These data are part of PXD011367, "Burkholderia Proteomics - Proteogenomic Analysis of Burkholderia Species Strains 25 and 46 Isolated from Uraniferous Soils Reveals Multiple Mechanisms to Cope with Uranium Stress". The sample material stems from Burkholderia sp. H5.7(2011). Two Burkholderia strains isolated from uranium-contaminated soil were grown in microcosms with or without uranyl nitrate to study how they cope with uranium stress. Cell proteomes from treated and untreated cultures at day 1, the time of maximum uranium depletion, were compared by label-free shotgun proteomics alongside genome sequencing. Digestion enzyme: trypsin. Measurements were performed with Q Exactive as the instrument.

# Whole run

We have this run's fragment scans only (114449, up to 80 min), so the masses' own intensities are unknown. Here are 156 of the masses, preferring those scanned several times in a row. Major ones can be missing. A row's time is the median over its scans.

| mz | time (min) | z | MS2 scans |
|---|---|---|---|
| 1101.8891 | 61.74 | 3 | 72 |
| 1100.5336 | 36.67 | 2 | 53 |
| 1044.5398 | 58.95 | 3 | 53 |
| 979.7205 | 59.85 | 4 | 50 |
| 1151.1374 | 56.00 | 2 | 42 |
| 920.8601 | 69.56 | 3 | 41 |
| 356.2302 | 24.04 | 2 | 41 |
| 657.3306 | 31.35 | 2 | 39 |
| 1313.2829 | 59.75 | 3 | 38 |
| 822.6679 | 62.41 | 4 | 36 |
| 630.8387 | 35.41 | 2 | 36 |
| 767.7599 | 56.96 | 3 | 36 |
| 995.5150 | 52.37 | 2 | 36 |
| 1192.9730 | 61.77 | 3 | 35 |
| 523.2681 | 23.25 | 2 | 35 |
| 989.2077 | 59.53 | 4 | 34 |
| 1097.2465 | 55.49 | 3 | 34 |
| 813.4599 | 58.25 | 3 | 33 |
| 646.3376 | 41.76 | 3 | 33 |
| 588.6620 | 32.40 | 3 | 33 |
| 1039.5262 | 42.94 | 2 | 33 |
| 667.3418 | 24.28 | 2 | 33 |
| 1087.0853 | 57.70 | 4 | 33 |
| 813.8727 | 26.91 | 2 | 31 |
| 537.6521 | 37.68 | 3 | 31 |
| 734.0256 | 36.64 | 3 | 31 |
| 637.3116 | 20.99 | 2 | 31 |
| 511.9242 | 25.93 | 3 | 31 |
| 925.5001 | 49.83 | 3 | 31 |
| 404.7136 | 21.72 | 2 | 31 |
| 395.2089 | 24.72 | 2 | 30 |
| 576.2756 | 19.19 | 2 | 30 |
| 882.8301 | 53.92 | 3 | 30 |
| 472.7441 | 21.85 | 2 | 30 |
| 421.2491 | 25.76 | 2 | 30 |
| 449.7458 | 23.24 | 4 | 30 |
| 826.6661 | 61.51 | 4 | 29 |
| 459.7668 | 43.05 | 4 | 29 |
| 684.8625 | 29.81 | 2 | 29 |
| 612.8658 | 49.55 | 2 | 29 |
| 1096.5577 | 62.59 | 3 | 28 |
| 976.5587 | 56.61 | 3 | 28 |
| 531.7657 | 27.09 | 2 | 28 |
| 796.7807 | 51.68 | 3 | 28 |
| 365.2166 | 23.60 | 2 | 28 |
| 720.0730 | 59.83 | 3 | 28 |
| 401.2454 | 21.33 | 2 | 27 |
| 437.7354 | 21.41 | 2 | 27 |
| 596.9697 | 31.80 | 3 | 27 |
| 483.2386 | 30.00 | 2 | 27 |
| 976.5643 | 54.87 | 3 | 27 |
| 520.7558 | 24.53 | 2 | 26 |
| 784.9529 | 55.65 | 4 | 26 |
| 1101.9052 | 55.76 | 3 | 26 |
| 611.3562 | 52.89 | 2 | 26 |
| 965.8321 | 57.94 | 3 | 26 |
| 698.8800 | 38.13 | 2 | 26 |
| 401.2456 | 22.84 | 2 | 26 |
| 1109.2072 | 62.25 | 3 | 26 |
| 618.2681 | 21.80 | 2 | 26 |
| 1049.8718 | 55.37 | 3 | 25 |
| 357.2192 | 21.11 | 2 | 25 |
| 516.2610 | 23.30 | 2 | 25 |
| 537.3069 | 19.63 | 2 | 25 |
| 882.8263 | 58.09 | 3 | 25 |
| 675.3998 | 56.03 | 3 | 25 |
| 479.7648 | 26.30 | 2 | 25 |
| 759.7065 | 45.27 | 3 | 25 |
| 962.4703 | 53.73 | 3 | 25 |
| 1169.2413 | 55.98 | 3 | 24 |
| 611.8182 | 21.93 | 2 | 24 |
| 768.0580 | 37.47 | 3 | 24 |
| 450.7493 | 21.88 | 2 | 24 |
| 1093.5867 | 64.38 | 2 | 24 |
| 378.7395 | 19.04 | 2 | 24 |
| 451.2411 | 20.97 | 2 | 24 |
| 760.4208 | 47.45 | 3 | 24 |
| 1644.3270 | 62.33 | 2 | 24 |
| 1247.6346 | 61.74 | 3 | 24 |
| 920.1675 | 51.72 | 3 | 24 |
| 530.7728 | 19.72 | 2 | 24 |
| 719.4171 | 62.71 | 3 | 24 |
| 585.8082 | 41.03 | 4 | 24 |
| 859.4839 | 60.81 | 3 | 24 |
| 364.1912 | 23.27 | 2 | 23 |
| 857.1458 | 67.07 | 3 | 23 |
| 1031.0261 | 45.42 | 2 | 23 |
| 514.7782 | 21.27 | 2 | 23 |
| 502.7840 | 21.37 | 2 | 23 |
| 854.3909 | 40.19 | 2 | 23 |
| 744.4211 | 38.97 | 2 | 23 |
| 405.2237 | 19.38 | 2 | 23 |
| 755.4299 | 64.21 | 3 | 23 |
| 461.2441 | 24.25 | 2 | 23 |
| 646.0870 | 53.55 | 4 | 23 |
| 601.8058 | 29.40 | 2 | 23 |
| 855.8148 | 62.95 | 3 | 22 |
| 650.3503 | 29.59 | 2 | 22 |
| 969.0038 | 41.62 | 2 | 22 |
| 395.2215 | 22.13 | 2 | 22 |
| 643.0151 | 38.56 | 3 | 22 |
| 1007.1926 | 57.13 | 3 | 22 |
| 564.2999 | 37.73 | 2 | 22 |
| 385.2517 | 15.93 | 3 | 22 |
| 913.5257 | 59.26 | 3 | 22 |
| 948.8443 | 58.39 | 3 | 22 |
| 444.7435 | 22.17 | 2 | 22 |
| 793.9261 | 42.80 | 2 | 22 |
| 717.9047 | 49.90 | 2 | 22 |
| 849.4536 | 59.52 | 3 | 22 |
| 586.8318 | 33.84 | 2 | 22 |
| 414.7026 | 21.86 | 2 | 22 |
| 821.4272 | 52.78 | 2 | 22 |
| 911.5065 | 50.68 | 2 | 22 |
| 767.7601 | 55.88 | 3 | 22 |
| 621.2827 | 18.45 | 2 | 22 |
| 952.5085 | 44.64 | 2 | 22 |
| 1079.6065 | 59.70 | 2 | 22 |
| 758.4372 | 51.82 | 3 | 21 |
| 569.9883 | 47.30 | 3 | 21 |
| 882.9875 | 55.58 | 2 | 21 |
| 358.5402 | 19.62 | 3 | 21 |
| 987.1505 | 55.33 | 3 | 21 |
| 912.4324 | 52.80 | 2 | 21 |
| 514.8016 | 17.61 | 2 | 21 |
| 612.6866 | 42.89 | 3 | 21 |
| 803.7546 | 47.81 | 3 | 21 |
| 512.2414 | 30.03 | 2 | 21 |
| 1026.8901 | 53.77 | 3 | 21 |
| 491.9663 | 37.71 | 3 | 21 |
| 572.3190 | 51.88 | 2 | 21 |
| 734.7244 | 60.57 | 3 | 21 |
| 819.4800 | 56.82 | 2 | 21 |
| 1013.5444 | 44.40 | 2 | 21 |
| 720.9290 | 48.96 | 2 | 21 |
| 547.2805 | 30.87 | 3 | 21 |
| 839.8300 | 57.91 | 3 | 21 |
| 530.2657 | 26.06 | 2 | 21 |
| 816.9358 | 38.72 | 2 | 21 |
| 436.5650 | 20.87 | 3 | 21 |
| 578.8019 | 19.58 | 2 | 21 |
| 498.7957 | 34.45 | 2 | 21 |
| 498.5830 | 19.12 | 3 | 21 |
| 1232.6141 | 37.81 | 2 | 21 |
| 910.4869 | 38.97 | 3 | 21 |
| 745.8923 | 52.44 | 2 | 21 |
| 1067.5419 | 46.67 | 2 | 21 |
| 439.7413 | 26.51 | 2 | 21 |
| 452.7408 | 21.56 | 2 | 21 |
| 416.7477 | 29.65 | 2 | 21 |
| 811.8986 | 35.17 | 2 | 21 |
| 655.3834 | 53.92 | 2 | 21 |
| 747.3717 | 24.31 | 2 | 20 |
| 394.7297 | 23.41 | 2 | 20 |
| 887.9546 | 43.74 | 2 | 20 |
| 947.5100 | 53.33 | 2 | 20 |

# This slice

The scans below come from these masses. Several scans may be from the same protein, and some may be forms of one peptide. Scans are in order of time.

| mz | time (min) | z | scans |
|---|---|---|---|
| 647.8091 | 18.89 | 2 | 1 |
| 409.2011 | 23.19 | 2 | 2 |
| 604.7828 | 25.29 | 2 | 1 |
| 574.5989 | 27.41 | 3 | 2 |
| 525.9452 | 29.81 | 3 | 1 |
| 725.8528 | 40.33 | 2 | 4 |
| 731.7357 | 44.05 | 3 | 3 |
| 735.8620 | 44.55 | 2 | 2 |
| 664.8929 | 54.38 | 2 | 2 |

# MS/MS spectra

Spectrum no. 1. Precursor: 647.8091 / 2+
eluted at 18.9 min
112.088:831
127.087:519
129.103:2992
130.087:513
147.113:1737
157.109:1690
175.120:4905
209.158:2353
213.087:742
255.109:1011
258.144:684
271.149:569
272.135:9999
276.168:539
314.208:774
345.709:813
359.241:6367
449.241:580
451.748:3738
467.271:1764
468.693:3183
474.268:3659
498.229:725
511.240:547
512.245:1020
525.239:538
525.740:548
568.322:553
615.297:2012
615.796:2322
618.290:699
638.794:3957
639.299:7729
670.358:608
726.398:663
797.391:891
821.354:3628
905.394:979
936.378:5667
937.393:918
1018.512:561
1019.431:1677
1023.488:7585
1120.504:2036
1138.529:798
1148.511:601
What each peak is: y1 at 175.12 | y3 at 359.24 | y4 at 474.27 | y7 at 797.39 | y9 at 1023.49 | y9++ at 512.25 | y10 at 1138.53 | b2 at 272.14 | b4 at 498.23 | b7 at 821.35 | b8 at 936.38 | b8++ at 468.69 | b9++ at 525.24 | b10 at 1120.50 | y1-H2O at 157.11 | b2-NH3 at 255.11 | prec-NH3++ at 639.30 | int DP at 213.09 | immonium R-NH3 at 112.09 | b9++ isotope at 525.74
Top hit: RDPEHADDIAR (very high)
From: ImpA N-terminal domain-containing protein (DM43_6213, A0AA88ZBK2, Burkholderia cepacia)

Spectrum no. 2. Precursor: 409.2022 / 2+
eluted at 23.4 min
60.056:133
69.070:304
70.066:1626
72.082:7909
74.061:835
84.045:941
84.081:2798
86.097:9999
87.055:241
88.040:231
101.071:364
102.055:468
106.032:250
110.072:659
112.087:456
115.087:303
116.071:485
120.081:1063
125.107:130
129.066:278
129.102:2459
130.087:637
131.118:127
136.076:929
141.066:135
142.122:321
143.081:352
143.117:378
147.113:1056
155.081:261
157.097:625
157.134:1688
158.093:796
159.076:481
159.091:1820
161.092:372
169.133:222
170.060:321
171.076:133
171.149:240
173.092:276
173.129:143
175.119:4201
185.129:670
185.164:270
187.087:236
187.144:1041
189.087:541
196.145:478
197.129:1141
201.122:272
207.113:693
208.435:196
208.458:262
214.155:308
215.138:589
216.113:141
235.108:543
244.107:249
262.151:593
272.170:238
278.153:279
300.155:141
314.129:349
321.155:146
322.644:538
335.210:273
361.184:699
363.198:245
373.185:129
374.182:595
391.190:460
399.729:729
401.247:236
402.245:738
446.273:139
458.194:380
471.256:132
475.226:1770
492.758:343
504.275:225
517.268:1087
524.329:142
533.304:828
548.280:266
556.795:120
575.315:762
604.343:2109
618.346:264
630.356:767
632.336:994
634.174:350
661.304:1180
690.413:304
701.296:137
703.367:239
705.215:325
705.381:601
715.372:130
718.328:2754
What each peak is: y1 at 175.12 | y3 at 361.18 | y4 at 475.23 | y5 at 661.30 | y6 at 718.33 | b2 at 157.10 | y1-NH3 at 158.09 | y4-NH3 at 458.19 | y5-NH3++ at 322.64 | y6-NH3 at 701.30 | a2 at 129.10 | immonium V at 72.08 | immonium E-H2O at 84.05 | immonium N at 87.06 | immonium E at 102.06 | immonium R-NH3 at 112.09 | immonium W at 159.09
Top hit: VGWNGER (moderate)
From: Peptidase M14 domain-containing protein (WK67_15495, A0AAU8UD50, Burkholderia ubonensis), if the peptide is right

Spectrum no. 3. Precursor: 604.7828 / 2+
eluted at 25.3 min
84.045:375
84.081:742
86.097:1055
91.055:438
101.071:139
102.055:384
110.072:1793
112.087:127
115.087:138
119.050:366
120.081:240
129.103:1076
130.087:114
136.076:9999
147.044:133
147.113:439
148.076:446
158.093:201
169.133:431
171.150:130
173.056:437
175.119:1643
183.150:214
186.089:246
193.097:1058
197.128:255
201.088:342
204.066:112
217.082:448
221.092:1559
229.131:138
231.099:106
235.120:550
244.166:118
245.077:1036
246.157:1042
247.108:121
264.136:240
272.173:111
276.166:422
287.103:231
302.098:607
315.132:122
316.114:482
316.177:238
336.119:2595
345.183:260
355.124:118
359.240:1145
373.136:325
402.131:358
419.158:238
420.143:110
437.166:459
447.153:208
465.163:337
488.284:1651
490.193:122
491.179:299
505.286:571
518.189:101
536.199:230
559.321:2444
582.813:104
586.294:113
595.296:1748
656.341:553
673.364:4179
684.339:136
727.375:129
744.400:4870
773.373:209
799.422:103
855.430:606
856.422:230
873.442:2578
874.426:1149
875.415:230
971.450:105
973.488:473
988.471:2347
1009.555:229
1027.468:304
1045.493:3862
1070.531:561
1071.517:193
What each peak is: y1 at 175.12 | y2 at 246.16 | y3 at 359.24 | y4 at 488.28 | y5 at 559.32 | y6 at 673.36 | y7 at 744.40 | y8 at 873.44 | y9 at 988.47 | y10 at 1045.49 | b2 at 221.09 | b3 at 336.12 | b4 at 465.16 | b5 at 536.20 | y1-NH3 at 158.09 | y2-NH3 at 229.13 | y6-NH3 at 656.34 | y7-NH3 at 727.38 | y8-H2O at 855.43 | y8-NH3 at 856.42 | y9-NH3 at 971.45 | b4-H2O at 447.15 | b5-H2O at 518.19 | a2 at 193.10 | a4 at 437.17 | int GD at 173.06 | int AN at 186.09 | int EA at 201.09 | int DE-CO at 217.08 | int DE at 245.08 | int GDE at 302.10 | int EAN at 315.13 | int DEA at 316.11 | int GDEA at 373.14 | immonium E-H2O at 84.05 | immonium L/I at 86.10 | immonium E at 102.06 | immonium R-NH3 at 112.09 | immonium Y at 136.08
Top hit: YGDEANAEIAR (very high)
From: Hemolysin D (WK53_08180, A0AAW3N7K8, Burkholderia ubonensis)

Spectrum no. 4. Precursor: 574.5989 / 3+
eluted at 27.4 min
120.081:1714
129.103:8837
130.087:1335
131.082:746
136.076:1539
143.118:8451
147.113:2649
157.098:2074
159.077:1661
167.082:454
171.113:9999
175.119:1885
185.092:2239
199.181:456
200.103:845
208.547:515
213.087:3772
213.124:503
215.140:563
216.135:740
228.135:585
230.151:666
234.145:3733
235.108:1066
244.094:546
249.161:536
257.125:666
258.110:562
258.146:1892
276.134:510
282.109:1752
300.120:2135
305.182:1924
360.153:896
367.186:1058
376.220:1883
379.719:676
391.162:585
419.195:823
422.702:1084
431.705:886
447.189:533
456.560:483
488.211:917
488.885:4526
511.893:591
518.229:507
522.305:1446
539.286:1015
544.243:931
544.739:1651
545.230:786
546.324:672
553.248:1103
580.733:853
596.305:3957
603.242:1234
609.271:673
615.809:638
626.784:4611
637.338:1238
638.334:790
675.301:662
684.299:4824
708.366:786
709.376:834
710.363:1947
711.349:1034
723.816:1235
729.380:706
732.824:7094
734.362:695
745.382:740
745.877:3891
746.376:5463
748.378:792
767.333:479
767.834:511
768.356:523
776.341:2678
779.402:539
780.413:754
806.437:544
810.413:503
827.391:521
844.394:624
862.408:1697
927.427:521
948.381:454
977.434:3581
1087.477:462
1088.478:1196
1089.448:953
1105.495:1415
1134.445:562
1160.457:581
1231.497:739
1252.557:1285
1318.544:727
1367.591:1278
What each peak is: y1 at 147.11 | y2 at 234.15 | y3 at 305.18 | y4 at 376.22 | y5 at 539.29 | y6 at 596.31 | y7++ at 367.19 | y8 at 862.41 | y8++ at 431.71 | y9 at 977.43 | y10 at 1105.50 | y10++ at 553.25 | y11 at 1252.56 | y11++ at 626.78 | y12 at 1367.59 | y12++ at 684.30 | y13++ at 732.82 | y13+++ at 488.89 | y14++ at 776.34 | b2 at 171.11 | b3 at 258.15 | y1-H2O at 129.10 | y1-NH3 at 130.09 | y2-H2O at 216.14 | y8-H2O at 844.39 | y8-H2O++ at 422.70 | y10-H2O at 1087.48 | y10-H2O++ at 544.24 | y10-NH3++ at 544.74 | y13-H2O++ at 723.82 | y14-H2O++ at 767.33 | y14-NH3++ at 767.83 | a2 at 143.12 | a3 at 230.15 | int AS-CO at 131.08 | int SP-CO at 157.10 | int AS at 159.08 | int SP-H2O at 167.08 | int SP at 185.09 | int PD at 213.09 | int YA at 235.11 | int QD at 244.09 | int FQ at 276.13 | int SPD-H2O at 282.11 | int SPD at 300.12 | int DFQ at 391.16 | int SPDF at 447.19 | int PDFQ at 488.21 | int PDFQD at 603.24 | immonium F at 120.08 | immonium Y at 136.08
Top hit: VASPDFQDEHGYAASK (very high)
From: Peptidase M14 domain-containing protein (WK67_15495, A0AAU8UD50, Burkholderia ubonensis)

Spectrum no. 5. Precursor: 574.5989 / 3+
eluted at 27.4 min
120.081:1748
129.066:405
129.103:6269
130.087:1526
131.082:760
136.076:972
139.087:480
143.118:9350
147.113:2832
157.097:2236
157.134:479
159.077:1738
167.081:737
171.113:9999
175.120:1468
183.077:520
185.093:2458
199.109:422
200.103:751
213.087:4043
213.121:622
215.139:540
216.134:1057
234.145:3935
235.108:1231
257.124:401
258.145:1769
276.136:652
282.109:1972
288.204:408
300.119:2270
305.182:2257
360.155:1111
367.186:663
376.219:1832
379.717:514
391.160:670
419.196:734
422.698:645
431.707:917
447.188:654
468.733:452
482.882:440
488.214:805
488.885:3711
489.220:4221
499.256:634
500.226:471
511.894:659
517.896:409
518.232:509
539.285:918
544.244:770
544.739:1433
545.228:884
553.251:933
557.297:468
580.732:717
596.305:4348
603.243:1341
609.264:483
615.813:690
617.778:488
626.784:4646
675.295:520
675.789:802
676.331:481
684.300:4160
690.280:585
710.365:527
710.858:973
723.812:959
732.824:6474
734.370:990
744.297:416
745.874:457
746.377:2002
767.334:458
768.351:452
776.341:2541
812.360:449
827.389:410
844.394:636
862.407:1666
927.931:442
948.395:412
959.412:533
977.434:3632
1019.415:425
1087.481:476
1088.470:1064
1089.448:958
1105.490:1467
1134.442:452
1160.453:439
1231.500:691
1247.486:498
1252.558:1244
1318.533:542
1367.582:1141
The same precursor as scan 4 and at about the same time. The peaks in common include that scan's y10++, y11, y11++, y12, y12++, y13++, y13+++ and y14++.
What each peak is: y1 at 147.11 | y2 at 234.15 | y3 at 305.18 | y4 at 376.22 | y5 at 539.29 | y6 at 596.31 | y7++ at 367.19 | y8 at 862.41 | y8++ at 431.71 | y9 at 977.43 | y9++ at 489.22 | y10 at 1105.49 | y10++ at 553.25 | y11 at 1252.56 | y11++ at 626.78 | y12 at 1367.58 | y12++ at 684.30 | y13++ at 732.82 | y13+++ at 488.89 | y14++ at 776.34 | y14+++ at 517.90 | b2 at 171.11 | b3 at 258.15 | y1-H2O at 129.10 | y1-NH3 at 130.09 | y2-H2O at 216.13 | y8-H2O at 844.39 | y8-H2O++ at 422.70 | y10-H2O at 1087.48 | y10-NH3 at 1088.47 | y10-H2O++ at 544.24 | y10-NH3++ at 544.74 | y11-H2O++ at 617.78 | y12-H2O++ at 675.30 | y12-NH3++ at 675.79 | y13-H2O++ at 723.81 | y14-H2O++ at 767.33 | a2 at 143.12 | int AS-CO at 131.08 | int SP-CO at 157.10 | int AS at 159.08 | int SP-H2O at 167.08 | int SP at 185.09 | int PD at 213.09 | int YA at 235.11 | int FQ at 276.14 | int SPD-H2O at 282.11 | int SPD at 300.12 | int PDF at 360.16 | int DFQ at 391.16 | int SPDF at 447.19 | int PDFQ at 488.21 | int PDFQD at 603.24 | immonium F at 120.08 | immonium Y at 136.08 | y14+++ isotope at 518.23
Top hit: VASPDFQDEHGYAASK (very high)
From: Peptidase M14 domain-containing protein (WK67_15495, A0AAU8UD50, Burkholderia ubonensis)

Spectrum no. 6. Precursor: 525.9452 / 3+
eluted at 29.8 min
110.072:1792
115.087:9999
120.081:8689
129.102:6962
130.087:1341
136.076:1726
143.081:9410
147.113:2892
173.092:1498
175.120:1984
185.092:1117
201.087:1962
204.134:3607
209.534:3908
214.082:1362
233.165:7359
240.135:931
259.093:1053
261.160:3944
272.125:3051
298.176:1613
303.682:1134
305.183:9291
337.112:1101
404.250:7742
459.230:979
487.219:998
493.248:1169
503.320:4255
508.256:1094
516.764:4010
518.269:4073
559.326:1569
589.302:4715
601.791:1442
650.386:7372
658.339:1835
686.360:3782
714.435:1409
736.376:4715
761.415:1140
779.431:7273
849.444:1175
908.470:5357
What each peak is: y1 at 147.11 | y4 at 518.27 | y5 at 589.30 | y6 at 686.36 | y11++ at 601.79 | y12++ at 658.34 | b2 at 261.16 | b7 at 761.42 | y1-H2O at 129.10 | y1-NH3 at 130.09 | a2 at 233.17 | int PAA at 240.14 | immonium H at 110.07 | immonium F at 120.08 | immonium Y at 136.08
Top hit: LFIGDSKEPAAYHK (very high)
From: Calcium-mediated lectin domain-containing protein (VL15_03040, A0A0J5XIG1, Burkholderia cepacia)

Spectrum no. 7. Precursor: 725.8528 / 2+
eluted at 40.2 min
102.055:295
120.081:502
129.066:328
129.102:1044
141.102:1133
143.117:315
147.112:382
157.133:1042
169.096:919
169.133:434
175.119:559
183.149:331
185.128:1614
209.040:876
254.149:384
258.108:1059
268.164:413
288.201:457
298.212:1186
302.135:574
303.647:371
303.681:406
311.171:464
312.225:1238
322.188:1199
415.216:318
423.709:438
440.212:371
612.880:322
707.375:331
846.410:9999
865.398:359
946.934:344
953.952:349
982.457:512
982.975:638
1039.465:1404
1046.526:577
What each peak is: y1 at 175.12 | y2 at 322.19 | y7 at 846.41 | y7++ at 423.71 | y9 at 1046.53 | b2 at 129.07 | b3 at 258.11 | immonium E at 102.06 | immonium F at 120.08
Top hit: AGEFSIPPNTDFR (very high)
From: Calcium-mediated lectin domain-containing protein (VL15_03040, A0A0J5XIG1, Burkholderia cepacia)

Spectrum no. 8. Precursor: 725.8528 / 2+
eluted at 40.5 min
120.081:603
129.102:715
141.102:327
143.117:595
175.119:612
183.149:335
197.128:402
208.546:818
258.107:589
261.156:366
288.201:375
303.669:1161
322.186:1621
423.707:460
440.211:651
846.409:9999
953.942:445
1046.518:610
The same precursor as scan 7 and at about the same time. Recurring here: that scan's b3, y1, y2, y7, y7++ and y9.
What each peak is: y1 at 175.12 | y2 at 322.19 | y7 at 846.41 | y7++ at 423.71 | y9 at 1046.52 | b3 at 258.11 | immonium F at 120.08
Top hit: AGEFSIPPNTDFR (high)
From: Calcium-mediated lectin domain-containing protein (VL15_03040, A0A0J5XIG1, Burkholderia cepacia)

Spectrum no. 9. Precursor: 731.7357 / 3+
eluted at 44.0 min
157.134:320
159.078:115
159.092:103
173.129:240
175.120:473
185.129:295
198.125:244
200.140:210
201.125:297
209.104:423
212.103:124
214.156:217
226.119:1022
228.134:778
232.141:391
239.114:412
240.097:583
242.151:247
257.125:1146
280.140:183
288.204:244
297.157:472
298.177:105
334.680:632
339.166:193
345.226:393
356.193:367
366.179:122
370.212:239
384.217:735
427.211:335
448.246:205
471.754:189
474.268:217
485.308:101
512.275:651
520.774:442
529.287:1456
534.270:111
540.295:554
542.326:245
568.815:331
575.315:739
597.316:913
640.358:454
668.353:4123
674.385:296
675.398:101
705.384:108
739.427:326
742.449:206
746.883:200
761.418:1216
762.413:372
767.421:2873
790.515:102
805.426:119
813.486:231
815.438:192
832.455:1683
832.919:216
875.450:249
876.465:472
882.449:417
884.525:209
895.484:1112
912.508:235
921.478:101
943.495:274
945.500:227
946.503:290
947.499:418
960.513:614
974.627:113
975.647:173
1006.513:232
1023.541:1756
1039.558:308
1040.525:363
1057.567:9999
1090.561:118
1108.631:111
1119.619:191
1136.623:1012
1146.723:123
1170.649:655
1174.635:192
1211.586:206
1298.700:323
What each peak is: y1 at 175.12 | y2 at 232.14 | y3 at 345.23 | y4 at 474.27 | y5 at 575.32 | y6 at 674.39 | y7 at 761.42 | y8 at 832.46 | y9 at 960.51 | y10 at 1057.57 | y10++ at 529.29 | y11 at 1170.65 | y12 at 1298.70 | b2 at 209.10 | b3 at 280.14 | b4 at 427.21 | b5 at 540.30 | b6 at 597.32 | b7 at 668.35 | b7++ at 334.68 | b8 at 767.42 | b8++ at 384.22 | b9 at 895.48 | b9++ at 448.25 | b10 at 1023.54 | b10++ at 512.28 | b11 at 1136.62 | b11++ at 568.82 | y9-NH3 at 943.50 | y9-H2O++ at 471.75 | y10-H2O at 1039.56 | y10-NH3++ at 520.77 | b10-NH3 at 1006.51 | a7 at 640.36 | a8 at 739.43 | a11 at 1108.63 | int AS at 159.08 | int VT-CO at 173.13 | int PQ-CO at 198.13 | int VQ-CO at 200.14 | int VT at 201.13 | int QL-CO at 214.16 | int PQ at 226.12 | int VQ at 228.13 | int QL at 242.15 | int QQ at 257.13 | int PQA at 297.16 | int VQQ at 356.19 | int QQL at 370.21
Top hit: HAAFLGAVQQLPQASVTELGR (very high)
From: Peptidase M14 domain-containing protein (WK67_15495, A0AAU8UD50, Burkholderia ubonensis)

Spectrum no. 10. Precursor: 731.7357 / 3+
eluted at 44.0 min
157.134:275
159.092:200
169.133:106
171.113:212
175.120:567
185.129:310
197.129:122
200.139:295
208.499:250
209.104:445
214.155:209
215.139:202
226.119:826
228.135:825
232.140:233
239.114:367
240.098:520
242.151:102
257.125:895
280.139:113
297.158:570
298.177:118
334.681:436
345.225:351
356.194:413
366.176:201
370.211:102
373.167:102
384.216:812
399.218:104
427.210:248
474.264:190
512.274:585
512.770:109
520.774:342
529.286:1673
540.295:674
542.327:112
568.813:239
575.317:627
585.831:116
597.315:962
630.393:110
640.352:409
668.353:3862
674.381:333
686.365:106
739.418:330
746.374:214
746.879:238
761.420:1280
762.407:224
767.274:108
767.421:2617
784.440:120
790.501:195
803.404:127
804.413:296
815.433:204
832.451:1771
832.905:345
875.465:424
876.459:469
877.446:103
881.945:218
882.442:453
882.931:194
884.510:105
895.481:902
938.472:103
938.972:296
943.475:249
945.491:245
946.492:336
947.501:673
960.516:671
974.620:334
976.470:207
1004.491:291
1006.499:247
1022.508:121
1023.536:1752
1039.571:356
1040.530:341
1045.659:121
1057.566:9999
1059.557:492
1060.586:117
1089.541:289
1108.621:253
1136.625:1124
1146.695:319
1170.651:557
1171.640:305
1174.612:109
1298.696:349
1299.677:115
The same precursor as scan 9 and at about the same time. The peaks in common include that scan's y6, y7, y8, y9, y10, y10++, y11 and y12.
What each peak is: y1 at 175.12 | y2 at 232.14 | y3 at 345.23 | y4 at 474.26 | y5 at 575.32 | y6 at 674.38 | y7 at 761.42 | y8 at 832.45 | y9 at 960.52 | y10 at 1057.57 | y10++ at 529.29 | y11 at 1170.65 | y11++ at 585.83 | y12 at 1298.70 | b2 at 209.10 | b3 at 280.14 | b4 at 427.21 | b5 at 540.30 | b6 at 597.32 | b7 at 668.35 | b7++ at 334.68 | b8 at 767.42 | b8++ at 384.22 | b9 at 895.48 | b10 at 1023.54 | b10++ at 512.27 | b11 at 1136.63 | b11++ at 568.81 | y8-NH3 at 815.43 | y9-NH3 at 943.48 | y10-H2O at 1039.57 | y10-NH3 at 1040.53 | y10-NH3++ at 520.77 | b10-NH3 at 1006.50 | int LG at 171.11 | int VQ-CO at 200.14 | int QL-CO at 214.16 | int PQ at 226.12 | int VQ at 228.14 | int QL at 242.15 | int QQ at 257.13 | int PQA at 297.16 | int VQQ at 356.19 | int QQL at 370.21
Top hit: HAAFLGAVQQLPQASVTELGR (very high)
From: Peptidase M14 domain-containing protein (WK67_15495, A0AAU8UD50, Burkholderia ubonensis)

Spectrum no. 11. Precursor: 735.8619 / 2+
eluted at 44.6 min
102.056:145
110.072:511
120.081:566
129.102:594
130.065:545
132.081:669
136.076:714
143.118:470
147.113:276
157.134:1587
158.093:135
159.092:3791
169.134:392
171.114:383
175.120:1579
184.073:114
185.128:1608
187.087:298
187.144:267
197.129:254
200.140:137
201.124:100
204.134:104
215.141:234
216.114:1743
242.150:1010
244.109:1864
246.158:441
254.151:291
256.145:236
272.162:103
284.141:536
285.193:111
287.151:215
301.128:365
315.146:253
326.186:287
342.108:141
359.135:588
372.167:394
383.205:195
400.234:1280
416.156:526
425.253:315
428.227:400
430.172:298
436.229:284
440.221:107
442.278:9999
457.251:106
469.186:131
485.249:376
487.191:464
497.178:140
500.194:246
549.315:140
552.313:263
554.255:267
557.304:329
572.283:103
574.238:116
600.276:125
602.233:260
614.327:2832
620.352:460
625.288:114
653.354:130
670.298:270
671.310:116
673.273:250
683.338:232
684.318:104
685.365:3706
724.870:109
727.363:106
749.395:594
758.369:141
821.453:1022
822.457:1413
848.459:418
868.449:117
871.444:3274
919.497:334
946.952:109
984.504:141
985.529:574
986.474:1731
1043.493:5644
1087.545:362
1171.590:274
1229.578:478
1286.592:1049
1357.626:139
What each peak is: y1 at 175.12 | y2 at 246.16 | y4 at 442.28 | y5 at 557.30 | y6 at 614.33 | y7 at 685.37 | y8 at 871.44 | y8++ at 436.23 | y9 at 986.47 | y10 at 1043.49 | y11 at 1229.58 | y12 at 1286.59 | y13 at 1357.63 | b2 at 185.13 | b3 at 242.15 | b4 at 428.23 | b5 at 485.25 | b6 at 600.28 | y1-NH3 at 158.09 | y4-NH3 at 425.25 | a2 at 157.13 | a4 at 400.23 | a6 at 572.28 | int VA-CO at 143.12 | int PV-CO at 169.13 | int VA at 171.11 | int PV at 197.13 | int GW-CO at 216.11 | int GW at 244.11 | int GWG at 301.13 | int AGW at 315.15 | int WGD at 359.14 | int AGWG at 372.17 | int GWGD at 416.16 | int GDWA at 430.17 | immonium W at 159.09
Top hit: LAGWGDWAGDPVAR (very high)
From: Peptidase M14 domain-containing protein (WK67_15495, A0AAU8UD50, Burkholderia ubonensis)

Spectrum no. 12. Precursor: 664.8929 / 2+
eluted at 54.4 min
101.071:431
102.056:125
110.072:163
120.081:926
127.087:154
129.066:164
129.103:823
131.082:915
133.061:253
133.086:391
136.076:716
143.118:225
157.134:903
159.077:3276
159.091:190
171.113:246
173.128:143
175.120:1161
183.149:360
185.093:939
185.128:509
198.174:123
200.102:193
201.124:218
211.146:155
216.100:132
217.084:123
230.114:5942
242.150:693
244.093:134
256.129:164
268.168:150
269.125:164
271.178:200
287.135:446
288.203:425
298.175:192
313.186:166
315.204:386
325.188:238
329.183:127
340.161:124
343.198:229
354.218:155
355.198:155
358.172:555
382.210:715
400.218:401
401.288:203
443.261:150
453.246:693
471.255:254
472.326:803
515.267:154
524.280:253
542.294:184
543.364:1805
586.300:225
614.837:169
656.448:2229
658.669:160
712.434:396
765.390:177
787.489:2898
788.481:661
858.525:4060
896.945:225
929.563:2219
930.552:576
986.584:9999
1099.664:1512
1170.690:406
What each peak is: y1 at 175.12 | y2 at 288.20 | y3 at 401.29 | y4 at 472.33 | y5 at 543.36 | y6 at 656.45 | y7 at 787.49 | y8 at 858.53 | y9 at 929.56 | y10 at 986.58 | y11 at 1099.66 | y12 at 1170.69 | b2 at 159.08 | b3 at 230.11 | b4 at 343.20 | b5 at 400.22 | b6 at 471.26 | b7 at 542.29 | y2-NH3 at 271.18 | b4-H2O at 325.19 | b5-H2O at 382.21 | b6-H2O at 453.25 | b7-H2O at 524.28 | a2 at 131.08 | a4 at 315.20 | a6 at 443.26 | int GA-CO at 101.07 | int GA at 129.07 | int LG-CO at 143.12 | int AL-CO at 157.13 | int LG at 171.11 | int AL at 185.13 | int GAA at 200.10 | int ALG at 242.15 | int AALG at 313.19
Top hit: SAALGAAMLAAILR (very high)
From: Peptidase M14 domain-containing protein (WK67_15495, A0AAU8UD50, Burkholderia ubonensis)

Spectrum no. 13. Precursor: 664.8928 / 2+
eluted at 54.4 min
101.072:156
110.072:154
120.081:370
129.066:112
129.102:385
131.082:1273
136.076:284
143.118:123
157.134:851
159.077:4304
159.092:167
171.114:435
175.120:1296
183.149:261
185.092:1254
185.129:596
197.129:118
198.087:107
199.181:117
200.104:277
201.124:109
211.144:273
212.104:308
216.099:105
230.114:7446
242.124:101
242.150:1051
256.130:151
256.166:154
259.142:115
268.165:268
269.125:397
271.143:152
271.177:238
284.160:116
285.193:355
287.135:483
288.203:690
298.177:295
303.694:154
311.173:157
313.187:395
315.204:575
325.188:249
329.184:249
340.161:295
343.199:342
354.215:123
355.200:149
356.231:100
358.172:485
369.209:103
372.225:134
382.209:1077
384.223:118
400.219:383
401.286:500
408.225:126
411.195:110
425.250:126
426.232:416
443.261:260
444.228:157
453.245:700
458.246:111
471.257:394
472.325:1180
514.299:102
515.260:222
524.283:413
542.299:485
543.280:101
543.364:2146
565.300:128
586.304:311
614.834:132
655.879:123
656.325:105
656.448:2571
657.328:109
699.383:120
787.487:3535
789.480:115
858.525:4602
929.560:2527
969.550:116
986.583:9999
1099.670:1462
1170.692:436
The same precursor as scan 12 and at about the same time. Recurring here: that scan's y4, y5, y6, y7, y8, y9, y10 and y11.
What each peak is: y1 at 175.12 | y2 at 288.20 | y3 at 401.29 | y4 at 472.33 | y5 at 543.36 | y6 at 656.45 | y7 at 787.49 | y8 at 858.53 | y9 at 929.56 | y10 at 986.58 | y11 at 1099.67 | b2 at 159.08 | b3 at 230.11 | b4 at 343.20 | b5 at 400.22 | b6 at 471.26 | b7 at 542.30 | y2-NH3 at 271.18 | y10-NH3 at 969.55 | b3-H2O at 212.10 | b4-H2O at 325.19 | b5-H2O at 382.21 | b6-H2O at 453.25 | b7-H2O at 524.28 | a2 at 131.08 | a4 at 315.20 | a5 at 372.23 | a6 at 443.26 | a7 at 514.30 | prec-H2O++ at 655.88 | int GA-CO at 101.07 | int GA at 129.07 | int LG-CO at 143.12 | int AL-CO at 157.13 | int LG at 171.11 | int AL at 185.13 | int GAA at 200.10 | int ALG at 242.15 | int AAL at 256.17 | int AALG at 313.19
Top hit: SAALGAAMLAAILR (very high)
From: Peptidase M14 domain-containing protein (WK67_15495, A0AAU8UD50, Burkholderia ubonensis)

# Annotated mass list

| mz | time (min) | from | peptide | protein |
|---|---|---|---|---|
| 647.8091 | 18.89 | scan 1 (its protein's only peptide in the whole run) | RDPEHADDIAR | ImpA N-terminal domain-containing protein (A0AA88ZBK2) (rests on one peptide) |
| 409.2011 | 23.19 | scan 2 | VGWNGER (uncertain) | Peptidase M14 domain-containing protein (A0AAU8UD50), if the peptide is right |
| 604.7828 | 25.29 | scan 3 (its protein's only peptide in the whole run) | YGDEANAEIAR | Hemolysin D (A0AAW3N7K8) (rests on one peptide) |
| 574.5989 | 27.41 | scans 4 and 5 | VASPDFQDEHGYAASK | Peptidase M14 domain-containing protein (A0AAU8UD50) |
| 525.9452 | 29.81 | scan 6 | LFIGDSKEPAAYHK | Calcium-mediated lectin domain-containing protein (A0A0J5XIG1) |
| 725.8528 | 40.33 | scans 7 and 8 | AGEFSIPPNTDFR | Calcium-mediated lectin domain-containing protein (A0A0J5XIG1) |
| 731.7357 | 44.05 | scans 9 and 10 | HAAFLGAVQQLPQASVTELGR | Peptidase M14 domain-containing protein (A0AAU8UD50) |
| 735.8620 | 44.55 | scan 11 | LAGWGDWAGDPVAR | Peptidase M14 domain-containing protein (A0AAU8UD50) |
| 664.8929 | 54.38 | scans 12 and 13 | SAALGAAMLAAILR | Peptidase M14 domain-containing protein (A0AAU8UD50) |

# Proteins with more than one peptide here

- Scans 4, 5, 9, 10, 11, 12 and 13: 4 peptides of Peptidase M14 domain-containing protein (WK67_15495, A0AAU8UD50, Burkholderia ubonensis). These scans cover residues 119-139, 188-201, 304-319 and 365-378 of its 384 residues. Scan 2 may belong here too.
- Scans 6, 7 and 8: 2 peptides of Calcium-mediated lectin domain-containing protein (VL15_03040, A0A0J5XIG1, Burkholderia cepacia). These scans cover residues 11-23 and 38-51 of its 129 residues.